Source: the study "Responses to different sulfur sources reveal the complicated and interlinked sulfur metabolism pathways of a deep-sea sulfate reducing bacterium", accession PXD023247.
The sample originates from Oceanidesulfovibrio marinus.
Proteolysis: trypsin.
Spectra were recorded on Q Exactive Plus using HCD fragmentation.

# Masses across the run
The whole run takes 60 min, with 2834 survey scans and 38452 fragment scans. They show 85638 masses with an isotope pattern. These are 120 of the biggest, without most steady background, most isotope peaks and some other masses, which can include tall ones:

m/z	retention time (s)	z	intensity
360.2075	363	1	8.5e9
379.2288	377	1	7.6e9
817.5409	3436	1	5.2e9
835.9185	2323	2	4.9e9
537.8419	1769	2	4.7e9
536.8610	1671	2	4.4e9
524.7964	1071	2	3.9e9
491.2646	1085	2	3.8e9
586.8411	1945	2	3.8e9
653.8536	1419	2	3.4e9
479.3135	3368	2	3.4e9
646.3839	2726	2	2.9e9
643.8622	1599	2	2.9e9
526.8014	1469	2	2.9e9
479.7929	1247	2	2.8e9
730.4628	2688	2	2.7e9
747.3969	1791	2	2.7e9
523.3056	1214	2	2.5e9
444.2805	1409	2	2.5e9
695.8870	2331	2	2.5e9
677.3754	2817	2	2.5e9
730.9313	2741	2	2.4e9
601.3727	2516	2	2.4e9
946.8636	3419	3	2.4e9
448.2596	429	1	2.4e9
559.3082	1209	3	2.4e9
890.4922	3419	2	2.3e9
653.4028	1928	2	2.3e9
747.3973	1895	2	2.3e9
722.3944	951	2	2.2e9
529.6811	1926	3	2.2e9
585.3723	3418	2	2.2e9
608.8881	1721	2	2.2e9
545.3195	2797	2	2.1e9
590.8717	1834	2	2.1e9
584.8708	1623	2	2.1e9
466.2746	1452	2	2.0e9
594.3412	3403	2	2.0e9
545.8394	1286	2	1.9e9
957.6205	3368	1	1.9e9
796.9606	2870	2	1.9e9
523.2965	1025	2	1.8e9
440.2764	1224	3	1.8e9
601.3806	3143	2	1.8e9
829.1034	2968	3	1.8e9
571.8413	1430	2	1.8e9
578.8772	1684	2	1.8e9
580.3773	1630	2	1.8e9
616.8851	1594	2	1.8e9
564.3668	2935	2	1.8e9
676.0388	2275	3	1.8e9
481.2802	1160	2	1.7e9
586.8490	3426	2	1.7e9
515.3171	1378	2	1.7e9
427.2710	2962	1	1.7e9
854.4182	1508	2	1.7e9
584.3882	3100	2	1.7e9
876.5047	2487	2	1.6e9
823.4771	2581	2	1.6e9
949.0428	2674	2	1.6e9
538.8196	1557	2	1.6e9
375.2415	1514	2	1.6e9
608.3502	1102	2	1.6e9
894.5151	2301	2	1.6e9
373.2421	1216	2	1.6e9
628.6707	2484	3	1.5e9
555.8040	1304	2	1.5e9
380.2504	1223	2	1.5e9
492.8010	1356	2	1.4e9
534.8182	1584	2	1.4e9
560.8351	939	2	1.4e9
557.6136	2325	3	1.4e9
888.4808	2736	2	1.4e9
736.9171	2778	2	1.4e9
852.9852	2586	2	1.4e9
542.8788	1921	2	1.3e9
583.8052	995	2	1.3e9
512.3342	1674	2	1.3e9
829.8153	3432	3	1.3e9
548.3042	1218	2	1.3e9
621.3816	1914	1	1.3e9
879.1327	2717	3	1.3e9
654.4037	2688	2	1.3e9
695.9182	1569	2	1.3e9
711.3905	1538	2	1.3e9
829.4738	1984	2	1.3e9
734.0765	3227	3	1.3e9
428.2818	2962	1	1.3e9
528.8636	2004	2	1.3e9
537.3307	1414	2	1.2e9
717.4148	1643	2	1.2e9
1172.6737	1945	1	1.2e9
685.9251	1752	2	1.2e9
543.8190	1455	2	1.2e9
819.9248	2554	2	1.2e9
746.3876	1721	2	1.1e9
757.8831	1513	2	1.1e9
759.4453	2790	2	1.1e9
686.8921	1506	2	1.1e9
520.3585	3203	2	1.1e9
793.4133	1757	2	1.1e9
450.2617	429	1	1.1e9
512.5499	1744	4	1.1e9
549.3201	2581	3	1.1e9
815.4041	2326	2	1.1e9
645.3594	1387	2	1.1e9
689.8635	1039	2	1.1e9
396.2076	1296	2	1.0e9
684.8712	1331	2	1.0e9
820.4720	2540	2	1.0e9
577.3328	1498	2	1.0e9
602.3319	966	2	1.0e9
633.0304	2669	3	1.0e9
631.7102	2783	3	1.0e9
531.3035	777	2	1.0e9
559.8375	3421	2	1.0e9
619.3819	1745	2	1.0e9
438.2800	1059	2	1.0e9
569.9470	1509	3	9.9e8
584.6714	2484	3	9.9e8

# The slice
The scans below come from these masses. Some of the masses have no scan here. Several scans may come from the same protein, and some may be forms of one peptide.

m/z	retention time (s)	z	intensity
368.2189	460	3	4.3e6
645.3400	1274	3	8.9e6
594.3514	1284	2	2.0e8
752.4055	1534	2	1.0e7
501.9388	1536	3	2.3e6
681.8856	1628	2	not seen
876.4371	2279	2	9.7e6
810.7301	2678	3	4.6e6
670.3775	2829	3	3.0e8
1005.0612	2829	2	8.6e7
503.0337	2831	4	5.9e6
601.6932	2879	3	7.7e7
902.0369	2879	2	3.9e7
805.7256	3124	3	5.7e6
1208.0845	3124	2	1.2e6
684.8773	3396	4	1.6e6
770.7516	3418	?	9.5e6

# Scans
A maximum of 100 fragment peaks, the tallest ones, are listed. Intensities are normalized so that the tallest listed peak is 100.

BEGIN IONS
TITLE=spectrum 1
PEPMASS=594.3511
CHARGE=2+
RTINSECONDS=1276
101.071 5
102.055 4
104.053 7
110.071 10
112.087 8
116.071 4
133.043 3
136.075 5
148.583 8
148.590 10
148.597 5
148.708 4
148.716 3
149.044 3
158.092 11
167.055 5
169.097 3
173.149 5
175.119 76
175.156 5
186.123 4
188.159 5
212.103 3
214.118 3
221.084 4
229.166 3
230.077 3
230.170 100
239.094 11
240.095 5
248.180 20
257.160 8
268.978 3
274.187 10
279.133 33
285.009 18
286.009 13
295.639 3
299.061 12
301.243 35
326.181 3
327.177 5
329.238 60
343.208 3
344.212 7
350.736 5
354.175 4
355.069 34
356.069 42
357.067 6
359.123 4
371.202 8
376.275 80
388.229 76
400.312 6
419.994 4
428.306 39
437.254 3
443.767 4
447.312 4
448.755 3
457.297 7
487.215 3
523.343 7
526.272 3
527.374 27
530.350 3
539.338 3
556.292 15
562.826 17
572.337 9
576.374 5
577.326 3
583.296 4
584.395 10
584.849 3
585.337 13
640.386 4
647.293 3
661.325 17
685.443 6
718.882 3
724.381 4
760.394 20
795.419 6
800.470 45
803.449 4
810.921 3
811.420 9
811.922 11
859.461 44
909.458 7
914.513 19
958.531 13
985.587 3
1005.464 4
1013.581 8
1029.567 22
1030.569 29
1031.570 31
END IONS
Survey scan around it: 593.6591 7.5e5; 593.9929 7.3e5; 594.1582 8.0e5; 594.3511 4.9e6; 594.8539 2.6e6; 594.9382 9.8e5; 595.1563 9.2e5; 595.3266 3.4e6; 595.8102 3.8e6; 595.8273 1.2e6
Candidate peptides: {"[+229.1629]-VVVGTDNVR": "99%"}
Protein: UDP-glucose 6-dehydrogenase (DQK91_06730, A0A6P1ZMD2)
Peak identities: y1 175.119 | y2 274.187 | y3 388.229 | y6 661.325 | y7 760.394 | y8 859.461 | b1 329.238 | b2 428.306 | b3 527.374 | b4 584.395 | b5 685.443 | b6 800.470 | b7 914.513 | b8 1013.581 | y1-NH3 158.092 | y2-NH3 257.160 | y3-NH3 371.202 | a1 301.243 | a2 400.312 | a8 985.587 | internal NV-CO 186.123 | internal NV 214.118 | internal DN 230.077 | R-NH3 immonium 112.087 | intact tag 230.170

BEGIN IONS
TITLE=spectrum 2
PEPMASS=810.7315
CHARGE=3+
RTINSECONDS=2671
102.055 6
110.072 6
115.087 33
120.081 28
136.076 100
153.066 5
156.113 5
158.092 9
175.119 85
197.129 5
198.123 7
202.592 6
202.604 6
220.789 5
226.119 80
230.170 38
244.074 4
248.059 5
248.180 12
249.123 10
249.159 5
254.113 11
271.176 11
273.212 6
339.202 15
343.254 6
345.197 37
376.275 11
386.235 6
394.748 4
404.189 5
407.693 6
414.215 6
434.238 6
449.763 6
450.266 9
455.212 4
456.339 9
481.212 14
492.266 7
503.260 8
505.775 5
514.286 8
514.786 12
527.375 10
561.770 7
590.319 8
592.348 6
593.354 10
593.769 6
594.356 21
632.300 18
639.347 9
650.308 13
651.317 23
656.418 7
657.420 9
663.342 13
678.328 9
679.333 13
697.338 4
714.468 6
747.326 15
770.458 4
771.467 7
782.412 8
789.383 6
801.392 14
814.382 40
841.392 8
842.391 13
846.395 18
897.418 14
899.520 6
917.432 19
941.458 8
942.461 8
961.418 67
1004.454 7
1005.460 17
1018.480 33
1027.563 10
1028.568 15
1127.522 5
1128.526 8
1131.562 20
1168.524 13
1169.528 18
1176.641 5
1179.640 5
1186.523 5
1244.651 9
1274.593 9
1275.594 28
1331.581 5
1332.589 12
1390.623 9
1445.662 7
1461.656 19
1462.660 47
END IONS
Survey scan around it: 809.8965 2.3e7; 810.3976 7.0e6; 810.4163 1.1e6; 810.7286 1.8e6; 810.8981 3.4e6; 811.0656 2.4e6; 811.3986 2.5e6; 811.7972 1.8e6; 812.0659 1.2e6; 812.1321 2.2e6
Candidate peptides: {"[+229.1629]-EYEYM[+15.9949]PQLLTAVDEVNDR": "99%"}
Protein: UDP-glucose 6-dehydrogenase (DQK91_06730, A0A6P1ZMD2)
Peak identities: y1 175.119 | y3 404.189 | y4 503.260 | y5 632.300 | y6 747.326 | y7 846.395 | y8 917.432 | y9 1018.480 | y10 1131.562 | y11 1244.651 | b3 651.317 | b4 814.382 | b5 961.418 | b7 1186.523 | y1-NH3 158.092 | b5-CH4SO 897.418 | b7-H2O 1168.524 | internal PQL 339.202 | E immonium 102.055 | Y immonium 136.076 | intact tag 230.170 | b7-H2O iso1 1169.528

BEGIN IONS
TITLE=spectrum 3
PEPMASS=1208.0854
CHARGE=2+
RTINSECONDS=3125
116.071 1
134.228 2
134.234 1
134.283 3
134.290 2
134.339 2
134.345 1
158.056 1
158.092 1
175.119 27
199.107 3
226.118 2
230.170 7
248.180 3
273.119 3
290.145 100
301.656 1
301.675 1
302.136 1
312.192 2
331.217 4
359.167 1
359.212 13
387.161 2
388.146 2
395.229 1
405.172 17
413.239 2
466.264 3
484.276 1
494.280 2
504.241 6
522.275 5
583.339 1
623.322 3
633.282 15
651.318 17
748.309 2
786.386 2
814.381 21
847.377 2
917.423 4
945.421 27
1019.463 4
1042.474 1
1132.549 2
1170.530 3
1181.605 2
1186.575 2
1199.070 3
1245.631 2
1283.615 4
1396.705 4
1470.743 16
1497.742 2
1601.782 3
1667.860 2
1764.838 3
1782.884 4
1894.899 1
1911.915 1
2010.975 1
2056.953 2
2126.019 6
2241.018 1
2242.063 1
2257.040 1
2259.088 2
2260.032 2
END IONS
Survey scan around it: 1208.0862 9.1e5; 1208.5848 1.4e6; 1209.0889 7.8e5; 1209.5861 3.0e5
Against scan 2, this peptide measures about 15.02 Da lighter. The peaks in common include scan 2's b3, b4 and y1.
Candidate peptides: {"[+229.1629]-EYEYMPQLLTAVDEVN[+0.9840]DR": "99%"}
Protein: UDP-glucose 6-dehydrogenase (DQK91_06730, A0A6P1ZMD2)
Peak identities: y1 175.119 | y2 290.145 | y3 405.172 | y4 504.241 | y5 633.282 | y6 748.309 | y7 847.377 | y9 1019.463 | y10 1132.549 | y11 1245.631 | y11²⁺ 623.322 | y13 1470.743 | y14 1601.782 | y15 1764.838 | y17 2056.953 | b1 359.212 | b2 522.275 | b3 651.318 | b4 814.381 | b5 945.421 | b6 1042.474 | b7 1170.530 | b8 1283.615 | b9 1396.705 | b10 1497.742 | b12 1667.860 | b13 1782.884 | b14 1911.915 | b15 2010.975 | b16 2126.019 | y1-NH3 158.092 | y2-NH3 273.119 | y3-H2O 387.161 | y3-NH3 388.146 | b14-NH3 1894.899 | a1 331.217 | a2 494.280 | a4 786.386 | a5 917.423 | precursor-H2O²⁺ 1199.070 | internal PQ 226.118 | intact tag 230.170

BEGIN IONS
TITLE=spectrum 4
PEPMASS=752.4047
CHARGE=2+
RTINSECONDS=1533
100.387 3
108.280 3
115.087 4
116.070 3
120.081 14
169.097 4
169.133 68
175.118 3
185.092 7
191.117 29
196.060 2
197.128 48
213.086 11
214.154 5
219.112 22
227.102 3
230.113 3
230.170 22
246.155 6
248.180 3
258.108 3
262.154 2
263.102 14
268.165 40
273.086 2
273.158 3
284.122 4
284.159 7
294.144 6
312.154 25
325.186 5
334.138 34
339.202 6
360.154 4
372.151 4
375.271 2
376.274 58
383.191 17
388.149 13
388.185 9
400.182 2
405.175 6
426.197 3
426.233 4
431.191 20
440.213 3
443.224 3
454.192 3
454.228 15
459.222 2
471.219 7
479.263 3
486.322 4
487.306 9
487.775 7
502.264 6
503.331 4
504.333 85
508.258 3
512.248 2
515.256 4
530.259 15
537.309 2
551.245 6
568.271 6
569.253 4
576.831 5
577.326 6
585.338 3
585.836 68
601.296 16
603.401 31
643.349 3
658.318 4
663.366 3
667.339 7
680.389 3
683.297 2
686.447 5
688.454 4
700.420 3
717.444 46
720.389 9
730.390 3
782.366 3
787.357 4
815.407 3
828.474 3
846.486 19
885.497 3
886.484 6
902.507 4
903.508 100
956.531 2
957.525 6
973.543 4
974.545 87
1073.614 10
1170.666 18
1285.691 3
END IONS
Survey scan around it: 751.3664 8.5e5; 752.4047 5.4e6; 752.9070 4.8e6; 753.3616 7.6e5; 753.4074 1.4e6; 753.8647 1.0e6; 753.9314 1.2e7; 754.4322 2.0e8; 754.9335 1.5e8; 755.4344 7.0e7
Candidate peptides: {"AFDPVAGENVQK[+229.1629]": "99%"}
Protein: UDP-glucose 6-dehydrogenase (DQK91_06730, A0A6P1ZMD2)
Peak identities: y1 376.274 | y2 504.333 | y3 603.401 | y4 717.444 | y5 846.486 | y6 903.508 | y7 974.545 | y7²⁺ 487.775 | y8 1073.614 | y8²⁺ 537.309 | y9 1170.666 | y9²⁺ 585.836 | y10 1285.691 | y10²⁺ 643.349 | b2 219.112 | b3 334.138 | b4 431.191 | b5 530.259 | b6 601.296 | b7 658.318 | b8 787.357 | y2-H2O 486.322 | y2-NH3 487.306 | y4-NH3 700.420 | y5-H2O 828.474 | y6-H2O 885.497 | y6-NH3 886.484 | y7-H2O 956.531 | y7-NH3 957.525 | y7-NH3²⁺ 479.263 | y9-H2O²⁺ 576.831 | y9-NH3²⁺ 577.326 | b5-H2O 512.248 | a2 191.117 | a5 502.264 | internal PV-CO 169.133 | internal DP-CO 185.092 | internal PV 197.128 | internal DP 213.086 | internal AGE 258.108 | internal FD 263.102 | internal PVA 268.165 | internal DPV 312.154 | internal PVAG 325.186 | internal FDP 360.154 | internal AGEN 372.151 | internal DPVA 383.191 | internal GENV 400.182 | internal PVAGE 454.228 | internal FDPV 459.222 | internal ENVQ 471.219 | internal PVAGEN 568.271 | F immonium 120.081 | intact tag 230.170

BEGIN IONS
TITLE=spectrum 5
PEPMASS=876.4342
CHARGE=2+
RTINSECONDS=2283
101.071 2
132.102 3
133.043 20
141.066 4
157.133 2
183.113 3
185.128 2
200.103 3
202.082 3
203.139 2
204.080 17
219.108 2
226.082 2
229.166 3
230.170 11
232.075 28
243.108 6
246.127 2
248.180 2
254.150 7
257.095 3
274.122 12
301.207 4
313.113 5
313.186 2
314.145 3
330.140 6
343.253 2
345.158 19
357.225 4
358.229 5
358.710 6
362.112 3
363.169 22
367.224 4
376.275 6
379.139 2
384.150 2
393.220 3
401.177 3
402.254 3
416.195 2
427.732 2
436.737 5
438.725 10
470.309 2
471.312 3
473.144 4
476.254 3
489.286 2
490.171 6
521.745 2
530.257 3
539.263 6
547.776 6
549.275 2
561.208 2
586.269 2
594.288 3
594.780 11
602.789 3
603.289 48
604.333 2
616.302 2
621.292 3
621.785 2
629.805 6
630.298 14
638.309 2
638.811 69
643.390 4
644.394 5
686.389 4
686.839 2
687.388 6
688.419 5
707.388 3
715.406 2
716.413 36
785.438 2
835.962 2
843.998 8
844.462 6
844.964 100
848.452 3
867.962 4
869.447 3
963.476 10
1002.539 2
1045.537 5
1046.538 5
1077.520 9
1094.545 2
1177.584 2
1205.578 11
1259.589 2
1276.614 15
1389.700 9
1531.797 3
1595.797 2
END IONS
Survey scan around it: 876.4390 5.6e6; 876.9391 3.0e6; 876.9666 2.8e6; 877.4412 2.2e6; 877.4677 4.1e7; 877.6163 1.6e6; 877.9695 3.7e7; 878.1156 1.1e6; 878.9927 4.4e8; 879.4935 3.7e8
Candidate peptides: {"[+229.1629]-ATSNIC[+57.0215]SNQALC[+57.0215]AL": "99%"}
Protein: Probable glycine dehydrogenase (decarboxylating) subunit 1 (gcvPA, A0A6P1ZF21)
Peak identities: y1 132.102 | y2 203.139 | y3 363.169 | y4 476.254 | b1 301.207 | b2 402.254 | b3 489.286 | b5 716.413 | b7 963.476 | b8 1077.520 | b9 1205.578 | b10 1276.614 | b11 1389.700 | y2-H2O 185.128 | y3-H2O 345.158 | b10-NH3 1259.589 | a5 688.419 | a9 1177.584 | Q immonium 101.071 | C(cam) immonium 133.043 | intact tag 230.170

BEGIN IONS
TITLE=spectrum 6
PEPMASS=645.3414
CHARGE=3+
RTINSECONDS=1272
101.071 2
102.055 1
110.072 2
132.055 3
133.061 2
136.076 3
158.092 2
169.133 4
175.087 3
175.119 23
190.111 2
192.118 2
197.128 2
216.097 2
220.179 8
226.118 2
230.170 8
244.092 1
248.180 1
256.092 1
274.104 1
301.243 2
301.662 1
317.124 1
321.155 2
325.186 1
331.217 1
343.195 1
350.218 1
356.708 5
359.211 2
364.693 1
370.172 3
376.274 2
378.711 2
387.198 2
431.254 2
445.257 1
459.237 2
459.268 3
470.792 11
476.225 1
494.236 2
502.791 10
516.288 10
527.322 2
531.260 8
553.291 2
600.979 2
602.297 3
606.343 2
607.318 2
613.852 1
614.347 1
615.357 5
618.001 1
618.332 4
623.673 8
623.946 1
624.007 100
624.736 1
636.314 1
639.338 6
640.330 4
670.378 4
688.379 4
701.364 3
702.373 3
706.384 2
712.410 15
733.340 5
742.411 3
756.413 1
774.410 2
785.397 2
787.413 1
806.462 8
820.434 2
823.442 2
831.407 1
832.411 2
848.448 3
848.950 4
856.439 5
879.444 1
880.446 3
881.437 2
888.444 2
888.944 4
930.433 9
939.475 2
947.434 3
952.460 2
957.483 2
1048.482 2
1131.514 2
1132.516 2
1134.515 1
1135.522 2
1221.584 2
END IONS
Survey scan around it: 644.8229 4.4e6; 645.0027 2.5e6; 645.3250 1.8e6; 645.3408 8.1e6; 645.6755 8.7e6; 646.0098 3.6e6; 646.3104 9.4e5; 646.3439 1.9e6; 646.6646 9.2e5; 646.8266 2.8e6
Candidate peptides: {"[+229.1629]-EGDAVNDLM[+15.9949]K[+229.1629]PDR": "99%"}
Protein: UDP-glucose 6-dehydrogenase (DQK91_06730, A0A6P1ZMD2)
Peak identities: y1 175.119 | y3 387.198 | y6²⁺ 502.791 | y10²⁺ 702.373 | b1 359.211 | b3 531.260 | b4 602.297 | b5 701.364 | b7 930.433 | b10²⁺ 774.410 | b12²⁺ 880.446 | y1-NH3 158.092 | y3-NH3 370.172 | y6-CH4SO²⁺ 470.792 | y10-CH4SO²⁺ 670.378 | a1 331.217 | precursor-CH4SO³⁺ 624.007 | precursor-H2O³⁺ 639.338 | E immonium 102.055 | intact tag 230.170

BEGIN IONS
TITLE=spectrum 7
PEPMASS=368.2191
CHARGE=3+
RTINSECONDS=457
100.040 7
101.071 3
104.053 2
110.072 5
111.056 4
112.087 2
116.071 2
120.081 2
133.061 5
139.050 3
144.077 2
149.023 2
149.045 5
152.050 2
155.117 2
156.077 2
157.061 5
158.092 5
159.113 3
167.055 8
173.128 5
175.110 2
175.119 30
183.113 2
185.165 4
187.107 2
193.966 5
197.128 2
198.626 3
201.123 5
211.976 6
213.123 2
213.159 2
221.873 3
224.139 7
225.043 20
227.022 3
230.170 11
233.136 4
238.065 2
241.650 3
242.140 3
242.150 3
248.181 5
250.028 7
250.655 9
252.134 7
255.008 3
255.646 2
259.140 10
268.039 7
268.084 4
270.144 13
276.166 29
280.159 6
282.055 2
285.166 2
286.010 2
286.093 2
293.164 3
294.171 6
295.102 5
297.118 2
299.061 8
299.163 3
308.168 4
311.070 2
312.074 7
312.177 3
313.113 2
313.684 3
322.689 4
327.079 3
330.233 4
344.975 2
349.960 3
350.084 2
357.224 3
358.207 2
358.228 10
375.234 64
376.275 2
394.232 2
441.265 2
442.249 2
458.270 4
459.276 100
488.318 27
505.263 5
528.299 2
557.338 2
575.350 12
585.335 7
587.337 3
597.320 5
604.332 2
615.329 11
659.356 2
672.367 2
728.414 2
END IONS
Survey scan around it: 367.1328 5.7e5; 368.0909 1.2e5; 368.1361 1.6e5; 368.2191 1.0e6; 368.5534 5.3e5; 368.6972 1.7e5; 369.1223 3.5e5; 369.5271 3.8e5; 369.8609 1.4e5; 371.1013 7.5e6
Candidate peptides: {"[+229.1629]-QQEISIR": "85%", "something else": "15%"}
Protein: Type I restriction endonuclease subunit R (DQK91_20980, A0A6P1ZBI7)
Peak identities: y1 175.119 | y3 375.234 | y4 488.318 | b1 358.228 | b3 615.329 | b4 728.414 | y1-NH3 158.092 | y3-H2O 357.224 | y3-NH3 358.207 | b3-H2O 597.320 | a1 330.233 | a3 587.337 | Q immonium 101.071 | R-NH3 immonium 112.087 | intact tag 230.170

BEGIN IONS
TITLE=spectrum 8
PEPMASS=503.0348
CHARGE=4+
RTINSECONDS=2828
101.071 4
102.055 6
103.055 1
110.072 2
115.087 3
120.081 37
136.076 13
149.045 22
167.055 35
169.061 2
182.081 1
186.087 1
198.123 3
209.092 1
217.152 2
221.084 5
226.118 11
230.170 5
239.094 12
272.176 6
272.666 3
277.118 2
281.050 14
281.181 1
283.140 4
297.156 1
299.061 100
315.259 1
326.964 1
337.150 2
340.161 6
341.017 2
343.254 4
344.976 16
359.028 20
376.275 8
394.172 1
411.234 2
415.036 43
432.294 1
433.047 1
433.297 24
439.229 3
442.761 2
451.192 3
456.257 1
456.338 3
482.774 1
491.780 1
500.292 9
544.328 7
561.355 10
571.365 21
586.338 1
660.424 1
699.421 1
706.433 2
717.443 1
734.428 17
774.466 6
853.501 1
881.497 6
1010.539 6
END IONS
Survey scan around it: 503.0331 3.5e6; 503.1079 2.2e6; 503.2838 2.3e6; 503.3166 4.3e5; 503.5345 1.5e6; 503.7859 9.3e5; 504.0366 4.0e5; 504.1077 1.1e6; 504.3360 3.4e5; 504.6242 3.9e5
Candidate peptides: {"[+229.1629]-IIDYFEPQGGVQGK[+229.1629]": "99%"}
Protein: UDP-glucose 6-dehydrogenase (DQK91_06730, A0A6P1ZMD2)
Peak identities: y1 376.275 | y2 433.297 | y2²⁺ 217.152 | y3 561.355 | y3²⁺ 281.181 | y4 660.424 | y5 717.443 | y6 774.466 | y8²⁺ 500.292 | b1 343.254 | b2 456.338 | b3 571.365 | b4 734.428 | b5 881.497 | b6 1010.539 | y3-NH3 544.328 | y3-NH3²⁺ 272.666 | y8-NH3²⁺ 491.780 | a1 315.259 | a4 706.433 | a5 853.501 | internal PQG 283.140 | internal PQGG 340.161 | internal PQGGV 439.229 | Q immonium 101.071 | E immonium 102.055 | F immonium 120.081 | Y immonium 136.076 | intact tag 230.170

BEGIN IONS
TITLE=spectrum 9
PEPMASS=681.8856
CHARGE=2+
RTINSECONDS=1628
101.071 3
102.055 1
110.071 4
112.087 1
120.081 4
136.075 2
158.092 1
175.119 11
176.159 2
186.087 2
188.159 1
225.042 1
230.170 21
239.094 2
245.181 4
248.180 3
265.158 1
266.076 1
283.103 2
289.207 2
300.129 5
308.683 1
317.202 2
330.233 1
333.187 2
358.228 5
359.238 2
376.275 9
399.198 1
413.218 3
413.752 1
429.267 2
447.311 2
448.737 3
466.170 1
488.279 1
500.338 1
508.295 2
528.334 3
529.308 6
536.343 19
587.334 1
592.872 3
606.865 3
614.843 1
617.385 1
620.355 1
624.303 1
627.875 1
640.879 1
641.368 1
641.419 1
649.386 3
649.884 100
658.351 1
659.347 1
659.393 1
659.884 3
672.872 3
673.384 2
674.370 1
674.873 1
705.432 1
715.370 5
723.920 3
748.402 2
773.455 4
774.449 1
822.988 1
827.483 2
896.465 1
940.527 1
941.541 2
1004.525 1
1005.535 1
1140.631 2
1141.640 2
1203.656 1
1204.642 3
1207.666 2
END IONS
Candidate peptides: {"[+229.1629]-QAVLSM[+15.9949]ELAR": "90%"}
Protein: Probable glycine dehydrogenase (decarboxylating) subunit 1 (gcvPA, A0A6P1ZF21)
Peak identities: y1 175.119 | y3 359.238 | y4 488.279 | y9 1005.535 | b1 358.228 | b2 429.267 | b3 528.334 | b4 641.419 | b7 1004.525 | y1-NH3 158.092 | y6-CH4SO 658.351 | y9-CH4SO 941.541 | b7-CH4SO 940.527 | a1 330.233 | a3 500.338 | precursor-CH4SO²⁺ 649.884 | precursor-H2O²⁺ 672.872 | Q immonium 101.071 | E immonium 102.055 | R-NH3 immonium 112.087 | intact tag 230.170

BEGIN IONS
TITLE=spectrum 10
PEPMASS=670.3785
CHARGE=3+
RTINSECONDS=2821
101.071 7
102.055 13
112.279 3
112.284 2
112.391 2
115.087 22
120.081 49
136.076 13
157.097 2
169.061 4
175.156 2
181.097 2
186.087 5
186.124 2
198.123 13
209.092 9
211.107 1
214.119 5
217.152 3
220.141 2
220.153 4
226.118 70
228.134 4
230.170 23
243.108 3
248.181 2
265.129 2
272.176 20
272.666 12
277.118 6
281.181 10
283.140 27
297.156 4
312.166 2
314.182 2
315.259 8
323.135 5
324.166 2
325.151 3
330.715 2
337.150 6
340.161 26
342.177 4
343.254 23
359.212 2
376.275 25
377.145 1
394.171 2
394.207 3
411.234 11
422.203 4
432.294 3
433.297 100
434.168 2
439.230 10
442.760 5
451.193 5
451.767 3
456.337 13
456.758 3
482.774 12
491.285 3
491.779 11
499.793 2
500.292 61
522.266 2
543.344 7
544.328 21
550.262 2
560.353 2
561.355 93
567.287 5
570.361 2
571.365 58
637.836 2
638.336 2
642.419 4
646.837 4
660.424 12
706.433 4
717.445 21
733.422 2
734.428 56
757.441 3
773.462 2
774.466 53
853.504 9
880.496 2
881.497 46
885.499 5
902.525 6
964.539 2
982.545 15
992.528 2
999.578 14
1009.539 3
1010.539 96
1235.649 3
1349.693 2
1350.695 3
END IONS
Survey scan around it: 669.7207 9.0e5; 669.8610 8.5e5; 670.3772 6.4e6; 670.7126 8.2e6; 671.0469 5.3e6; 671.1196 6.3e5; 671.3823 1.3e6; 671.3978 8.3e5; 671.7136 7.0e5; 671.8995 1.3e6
Same neutral mass as scan 8, in a different charge state and at about the same time. Recurring here: that scan's y2, y2²⁺, y3, y3²⁺, y4, y5, y6 and y8²⁺.
Candidate peptides: {"[+229.1629]-IIDYFEPQGGVQGK[+229.1629]": "99%"}
Protein: UDP-glucose 6-dehydrogenase (DQK91_06730, A0A6P1ZMD2)
Peak identities: y1 376.275 | y2 433.297 | y2²⁺ 217.152 | y3 561.355 | y3²⁺ 281.181 | y4 660.424 | y4²⁺ 330.715 | y5 717.445 | y6 774.466 | y7 902.525 | y7²⁺ 451.767 | y8 999.578 | y8²⁺ 500.292 | b1 343.254 | b2 456.337 | b3 571.365 | b4 734.428 | b5 881.497 | b6 1010.539 | b8 1235.649 | b10 1349.693 | y3-H2O 543.344 | y3-NH3 544.328 | y3-NH3²⁺ 272.666 | y6-NH3 757.441 | y7-NH3 885.499 | y8-NH3 982.545 | y8-NH3²⁺ 491.779 | b6-H2O 992.528 | a1 315.259 | a4 706.433 | a5 853.504 | internal GV 157.097 | internal QG 186.087 | internal PQ-CO 198.123 | internal GGV 214.119 | internal PQ 226.118 | internal VQ 228.134 | internal QGG 243.108 | internal FE 277.118 | internal PQG 283.140 | internal PQGG 340.161 | internal QGGV 342.177 | internal PQGGV 439.230 | internal PQGGVQ 567.287 | Q immonium 101.071 | E immonium 102.055 | F immonium 120.081 | Y immonium 136.076 | intact tag 230.170 | b10 iso1 1350.695

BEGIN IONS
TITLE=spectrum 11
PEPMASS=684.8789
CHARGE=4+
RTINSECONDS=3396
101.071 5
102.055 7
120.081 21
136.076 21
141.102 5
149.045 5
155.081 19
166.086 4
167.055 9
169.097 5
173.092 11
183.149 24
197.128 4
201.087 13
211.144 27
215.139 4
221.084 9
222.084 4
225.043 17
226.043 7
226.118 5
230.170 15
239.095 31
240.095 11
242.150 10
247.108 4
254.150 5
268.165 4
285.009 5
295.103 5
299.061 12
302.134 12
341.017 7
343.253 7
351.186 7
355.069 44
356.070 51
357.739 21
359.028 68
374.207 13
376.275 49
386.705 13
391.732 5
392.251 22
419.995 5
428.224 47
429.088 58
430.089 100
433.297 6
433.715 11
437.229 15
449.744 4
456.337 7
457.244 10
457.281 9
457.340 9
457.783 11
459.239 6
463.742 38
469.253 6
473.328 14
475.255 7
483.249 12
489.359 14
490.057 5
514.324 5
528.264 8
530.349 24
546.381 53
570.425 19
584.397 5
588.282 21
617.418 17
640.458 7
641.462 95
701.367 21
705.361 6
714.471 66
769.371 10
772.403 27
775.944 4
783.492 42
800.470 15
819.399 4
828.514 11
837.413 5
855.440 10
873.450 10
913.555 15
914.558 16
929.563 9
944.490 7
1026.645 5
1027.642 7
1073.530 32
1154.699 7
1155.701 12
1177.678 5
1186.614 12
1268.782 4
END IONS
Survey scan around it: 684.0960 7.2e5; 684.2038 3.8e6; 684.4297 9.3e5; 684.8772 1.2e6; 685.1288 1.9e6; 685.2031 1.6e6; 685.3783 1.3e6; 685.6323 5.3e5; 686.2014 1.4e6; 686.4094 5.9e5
Candidate peptides: {"[+229.1629]-GGDELATAEIPIYTFTNPAGLK[+229.1629]": "99%"}
Protein: Flagellar basal-body rod protein FlgG (flgG, A0A6P1ZHV7)
Peak identities: y1 376.275 | y2 489.359 | y3 546.381 | y4 617.418 | y5 714.471 | y5²⁺ 357.739 | y6 828.514 | y7 929.563 | y9 1177.678 | y12²⁺ 775.944 | b3 459.239 | b4 588.282 | b5 701.367 | b6 772.403 | b7 873.450 | b8 944.490 | b9 1073.530 | b10 1186.614 | b7-H2O 855.440 | internal PAG 226.118 | internal AGL 242.150 | internal TAE 302.134 | internal PIY 374.207 | internal PIYT 475.255 | E immonium 102.055 | F immonium 120.081 | Y immonium 136.076 | intact tag 230.170

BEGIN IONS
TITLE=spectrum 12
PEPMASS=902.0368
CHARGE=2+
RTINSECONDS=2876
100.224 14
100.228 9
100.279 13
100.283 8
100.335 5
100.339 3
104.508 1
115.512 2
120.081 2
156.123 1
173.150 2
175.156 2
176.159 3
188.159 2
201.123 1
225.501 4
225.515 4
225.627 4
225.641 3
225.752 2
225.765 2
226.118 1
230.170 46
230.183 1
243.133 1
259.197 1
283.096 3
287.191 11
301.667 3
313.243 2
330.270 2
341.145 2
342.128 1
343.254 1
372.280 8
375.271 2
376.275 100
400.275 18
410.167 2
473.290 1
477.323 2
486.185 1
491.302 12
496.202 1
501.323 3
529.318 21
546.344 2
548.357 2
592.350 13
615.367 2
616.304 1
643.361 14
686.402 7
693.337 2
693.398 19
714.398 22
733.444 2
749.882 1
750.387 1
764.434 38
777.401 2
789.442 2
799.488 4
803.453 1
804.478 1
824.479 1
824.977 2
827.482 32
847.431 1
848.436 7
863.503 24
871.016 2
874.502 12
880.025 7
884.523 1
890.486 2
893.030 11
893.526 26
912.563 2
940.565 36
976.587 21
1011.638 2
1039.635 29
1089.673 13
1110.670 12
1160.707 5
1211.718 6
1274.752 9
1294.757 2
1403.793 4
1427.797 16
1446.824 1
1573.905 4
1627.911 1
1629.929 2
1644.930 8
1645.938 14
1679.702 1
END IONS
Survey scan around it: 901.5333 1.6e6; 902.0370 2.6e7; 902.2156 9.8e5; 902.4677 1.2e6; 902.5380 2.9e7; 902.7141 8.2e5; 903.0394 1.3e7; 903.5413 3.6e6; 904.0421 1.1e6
Candidate peptides: {"[+229.1629]-GLENALLVATTDK[+229.1629]": "99%"}
Protein: Probable glycine dehydrogenase (decarboxylating) subunit 1 (gcvPA, A0A6P1ZF21)
Peak identities: y1 376.275 | y2 491.302 | y3 592.350 | y4 693.398 | y5 764.434 | y6 863.503 | y7 976.587 | y8 1089.673 | y9 1160.707 | y10 1274.752 | y11 1403.793 | b1 287.191 | b2 400.275 | b3 529.318 | b4 643.361 | b5 714.398 | b6 827.482 | b7 940.565 | b8 1039.635 | b9 1110.670 | b10 1211.718 | b12 1427.797 | y2-H2O 473.290 | b11-H2O 1294.757 | a1 259.197 | a2 372.280 | a3 501.323 | a4 615.367 | a5 686.402 | a6 799.488 | a8 1011.638 | precursor-H2O²⁺ 893.030 | precursor-NH3²⁺ 893.526 | internal LE 243.133 | intact tag 230.170

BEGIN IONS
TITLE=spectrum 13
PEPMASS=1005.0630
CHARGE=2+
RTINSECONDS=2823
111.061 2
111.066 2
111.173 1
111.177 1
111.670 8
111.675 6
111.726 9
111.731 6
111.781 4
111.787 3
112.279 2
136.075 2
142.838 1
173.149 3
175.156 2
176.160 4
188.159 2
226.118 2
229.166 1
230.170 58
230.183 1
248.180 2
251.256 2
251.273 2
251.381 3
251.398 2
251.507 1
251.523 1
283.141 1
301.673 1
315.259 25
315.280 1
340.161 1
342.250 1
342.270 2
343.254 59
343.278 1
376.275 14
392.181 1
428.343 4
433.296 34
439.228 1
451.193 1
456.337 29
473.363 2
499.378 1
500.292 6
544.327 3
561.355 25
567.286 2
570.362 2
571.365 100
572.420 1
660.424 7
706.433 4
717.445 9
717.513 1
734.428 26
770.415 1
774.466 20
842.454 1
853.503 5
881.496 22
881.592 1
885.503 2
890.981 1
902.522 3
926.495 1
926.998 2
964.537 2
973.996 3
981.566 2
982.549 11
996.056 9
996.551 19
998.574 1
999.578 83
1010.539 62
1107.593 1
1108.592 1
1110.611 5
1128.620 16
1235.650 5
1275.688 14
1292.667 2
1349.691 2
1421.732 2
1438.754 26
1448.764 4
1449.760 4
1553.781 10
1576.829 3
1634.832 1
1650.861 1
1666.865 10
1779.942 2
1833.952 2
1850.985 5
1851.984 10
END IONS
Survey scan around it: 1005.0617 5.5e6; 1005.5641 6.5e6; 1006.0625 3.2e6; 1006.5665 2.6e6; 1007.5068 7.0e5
Same neutral mass as scan 8, at another charge and at about the same time. Shared peaks include scan 8's b6, y1, y2, y3, y4, y5, y6 and y8²⁺.
Candidate peptides: {"[+229.1629]-IIDYFEPQGGVQGK[+229.1629]": "99%"}
Protein: UDP-glucose 6-dehydrogenase (DQK91_06730, A0A6P1ZMD2)
Peak identities: y1 376.275 | y2 433.296 | y3 561.355 | y4 660.424 | y5 717.445 | y6 774.466 | y7 902.522 | y8 999.578 | y8²⁺ 500.292 | y9 1128.620 | y10 1275.688 | y11 1438.754 | y12 1553.781 | y13 1666.865 | b1 343.254 | b2 456.337 | b3 571.365 | b4 734.428 | b5 881.496 | b6 1010.539 | b7 1107.593 | b8 1235.650 | b9 1292.667 | b10 1349.691 | b11 1448.764 | b12 1576.829 | y3-NH3 544.327 | y7-NH3 885.503 | y8-NH3 982.549 | y9-H2O 1110.611 | y11-NH3 1421.732 | a1 315.259 | a2 428.343 | a4 706.433 | a5 853.503 | precursor-H2O²⁺ 996.056 | precursor-NH3²⁺ 996.551 | internal PQ 226.118 | internal PQG 283.141 | internal PQGG 340.161 | internal IDY 392.181 | internal PQGGV 439.228 | internal PQGGVQ 567.286 | Y immonium 136.075 | intact tag 230.170 | b7 iso1 1108.592 | b11 iso1 1449.760

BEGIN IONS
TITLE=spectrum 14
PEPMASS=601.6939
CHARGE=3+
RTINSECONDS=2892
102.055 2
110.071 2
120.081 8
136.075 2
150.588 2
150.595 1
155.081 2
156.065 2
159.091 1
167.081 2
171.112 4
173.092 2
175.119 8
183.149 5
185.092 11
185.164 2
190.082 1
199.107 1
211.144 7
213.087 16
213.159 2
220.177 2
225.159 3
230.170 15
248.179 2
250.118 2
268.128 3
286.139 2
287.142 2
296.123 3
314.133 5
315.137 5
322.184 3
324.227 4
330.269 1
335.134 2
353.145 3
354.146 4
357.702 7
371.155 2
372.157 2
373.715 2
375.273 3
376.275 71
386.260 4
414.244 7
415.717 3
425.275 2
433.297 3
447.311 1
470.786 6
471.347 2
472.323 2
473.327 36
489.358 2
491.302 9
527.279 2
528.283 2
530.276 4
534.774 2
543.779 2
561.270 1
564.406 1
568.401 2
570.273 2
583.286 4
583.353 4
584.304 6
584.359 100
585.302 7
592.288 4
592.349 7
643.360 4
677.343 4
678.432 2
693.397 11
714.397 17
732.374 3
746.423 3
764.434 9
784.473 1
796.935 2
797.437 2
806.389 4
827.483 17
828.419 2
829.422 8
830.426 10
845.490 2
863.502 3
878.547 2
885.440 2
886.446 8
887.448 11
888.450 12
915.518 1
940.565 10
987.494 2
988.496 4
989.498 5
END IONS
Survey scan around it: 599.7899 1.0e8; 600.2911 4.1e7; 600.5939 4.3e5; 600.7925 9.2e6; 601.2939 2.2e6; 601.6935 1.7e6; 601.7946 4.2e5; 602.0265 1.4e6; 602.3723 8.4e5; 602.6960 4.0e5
The same neutral mass as scan 12, in a different charge state and at about the same time. The peaks in common include that scan's b6, b7, y1, y2, y3, y4, y5 and y6.
Candidate peptides: {"[+229.1629]-GLENALLVATTDK[+229.1629]": "99%"}
Protein: Probable glycine dehydrogenase (decarboxylating) subunit 1 (gcvPA, A0A6P1ZF21)
Peak identities: y1 376.275 | y2 491.302 | y3 592.349 | y4 693.397 | y5 764.434 | y6 863.502 | b4 643.360 | b5 714.397 | b6 827.483 | b7 940.565 | y5-H2O 746.423 | y5-H2O²⁺ 373.715 | y6-H2O 845.490 | E immonium 102.055 | intact tag 230.170

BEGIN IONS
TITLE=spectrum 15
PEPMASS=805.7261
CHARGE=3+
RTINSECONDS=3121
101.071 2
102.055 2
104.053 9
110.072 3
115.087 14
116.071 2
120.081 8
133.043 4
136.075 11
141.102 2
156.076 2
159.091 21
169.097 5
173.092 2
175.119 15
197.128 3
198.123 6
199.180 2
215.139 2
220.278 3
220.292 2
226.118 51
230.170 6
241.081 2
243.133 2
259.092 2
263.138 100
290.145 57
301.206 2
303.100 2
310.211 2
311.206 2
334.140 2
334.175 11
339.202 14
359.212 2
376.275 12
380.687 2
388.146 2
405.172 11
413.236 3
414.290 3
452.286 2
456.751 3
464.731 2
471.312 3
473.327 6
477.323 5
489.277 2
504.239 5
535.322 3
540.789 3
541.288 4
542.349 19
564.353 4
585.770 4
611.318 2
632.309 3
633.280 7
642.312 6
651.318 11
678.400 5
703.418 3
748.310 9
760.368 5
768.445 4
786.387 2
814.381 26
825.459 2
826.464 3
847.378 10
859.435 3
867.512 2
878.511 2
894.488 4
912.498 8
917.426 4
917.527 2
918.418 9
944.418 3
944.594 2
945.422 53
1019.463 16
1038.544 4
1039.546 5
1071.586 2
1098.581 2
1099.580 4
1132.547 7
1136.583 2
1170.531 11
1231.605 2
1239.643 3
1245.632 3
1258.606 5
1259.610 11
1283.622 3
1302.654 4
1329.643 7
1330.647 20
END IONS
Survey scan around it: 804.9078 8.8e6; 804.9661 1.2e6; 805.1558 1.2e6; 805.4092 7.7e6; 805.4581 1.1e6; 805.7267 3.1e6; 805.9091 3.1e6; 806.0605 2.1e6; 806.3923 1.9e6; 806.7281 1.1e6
The same neutral mass as scan 3, in a different charge state and at about the same time. Shared peaks include that scan's y3, y4, y5, y6, y7, y9, y10 and y11.
Candidate peptides: {"[+229.1629]-EYEYMPQLLTAVDEVN[+0.9840]DR": "99%"}
Protein: UDP-glucose 6-dehydrogenase (DQK91_06730, A0A6P1ZMD2)
Peak identities: y1 175.119 | y2 290.145 | y3 405.172 | y4 504.239 | y5 633.280 | y6 748.310 | y7 847.378 | y8 918.418 | y9 1019.463 | y10 1132.547 | y11 1245.632 | b1 359.212 | b3 651.318 | b4 814.381 | b5 945.422 | b7 1170.531 | b8 1283.622 | y3-NH3 388.146 | a4 786.387 | a5 917.426 | internal PQL 339.202 | internal PQLL 452.286 | Q immonium 101.071 | E immonium 102.055 | M immonium 104.053 | Y immonium 136.075 | intact tag 230.170

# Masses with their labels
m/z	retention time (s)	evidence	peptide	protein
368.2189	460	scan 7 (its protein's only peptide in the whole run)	[+229.1629]-QQEISIR	Type I restriction endonuclease subunit R (A0A6P1ZBI7) (rests on one peptide)
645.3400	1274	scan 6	[+229.1629]-EGDAVNDLM[+15.9949]K[+229.1629]PDR	UDP-glucose 6-dehydrogenase (A0A6P1ZMD2)
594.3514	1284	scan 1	[+229.1629]-VVVGTDNVR	UDP-glucose 6-dehydrogenase (A0A6P1ZMD2)
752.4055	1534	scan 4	AFDPVAGENVQK[+229.1629]	UDP-glucose 6-dehydrogenase (A0A6P1ZMD2)
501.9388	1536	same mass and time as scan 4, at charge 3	AFDPVAGENVQK[+229.1629]	UDP-glucose 6-dehydrogenase (A0A6P1ZMD2)
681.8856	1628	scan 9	[+229.1629]-QAVLSM[+15.9949]ELAR	gcvPA
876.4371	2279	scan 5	[+229.1629]-ATSNIC[+57.0215]SNQALC[+57.0215]AL	gcvPA
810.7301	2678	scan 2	[+229.1629]-EYEYM[+15.9949]PQLLTAVDEVNDR	UDP-glucose 6-dehydrogenase (A0A6P1ZMD2)
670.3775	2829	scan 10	[+229.1629]-IIDYFEPQGGVQGK[+229.1629]	UDP-glucose 6-dehydrogenase (A0A6P1ZMD2)
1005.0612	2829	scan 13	[+229.1629]-IIDYFEPQGGVQGK[+229.1629]	UDP-glucose 6-dehydrogenase (A0A6P1ZMD2)
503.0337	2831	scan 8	[+229.1629]-IIDYFEPQGGVQGK[+229.1629]	UDP-glucose 6-dehydrogenase (A0A6P1ZMD2)
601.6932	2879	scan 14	[+229.1629]-GLENALLVATTDK[+229.1629]	gcvPA
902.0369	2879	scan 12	[+229.1629]-GLENALLVATTDK[+229.1629]	gcvPA
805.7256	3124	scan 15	[+229.1629]-EYEYMPQLLTAVDEVN[+0.9840]DR	UDP-glucose 6-dehydrogenase (A0A6P1ZMD2)
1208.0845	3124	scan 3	[+229.1629]-EYEYMPQLLTAVDEVN[+0.9840]DR	UDP-glucose 6-dehydrogenase (A0A6P1ZMD2)
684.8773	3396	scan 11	[+229.1629]-GGDELATAEIPIYTFTNPAGLK[+229.1629]	flgG
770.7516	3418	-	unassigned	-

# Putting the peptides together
- Scans 1, 2, 3, 4, 6, 8, 10, 13 and 15: 5 peptides of UDP-glucose 6-dehydrogenase (DQK91_06730, A0A6P1ZMD2). These scans cover residues 158-179, 280-297, 306-319 and 356-367 of its 445 residues.
- Scans 5, 9, 12 and 14: 3 peptides of Probable glycine dehydrogenase (decarboxylating) subunit 1 (gcvPA, A0A6P1ZF21). These scans cover residues 319-332, 349-358 and 414-426 of its 443 residues.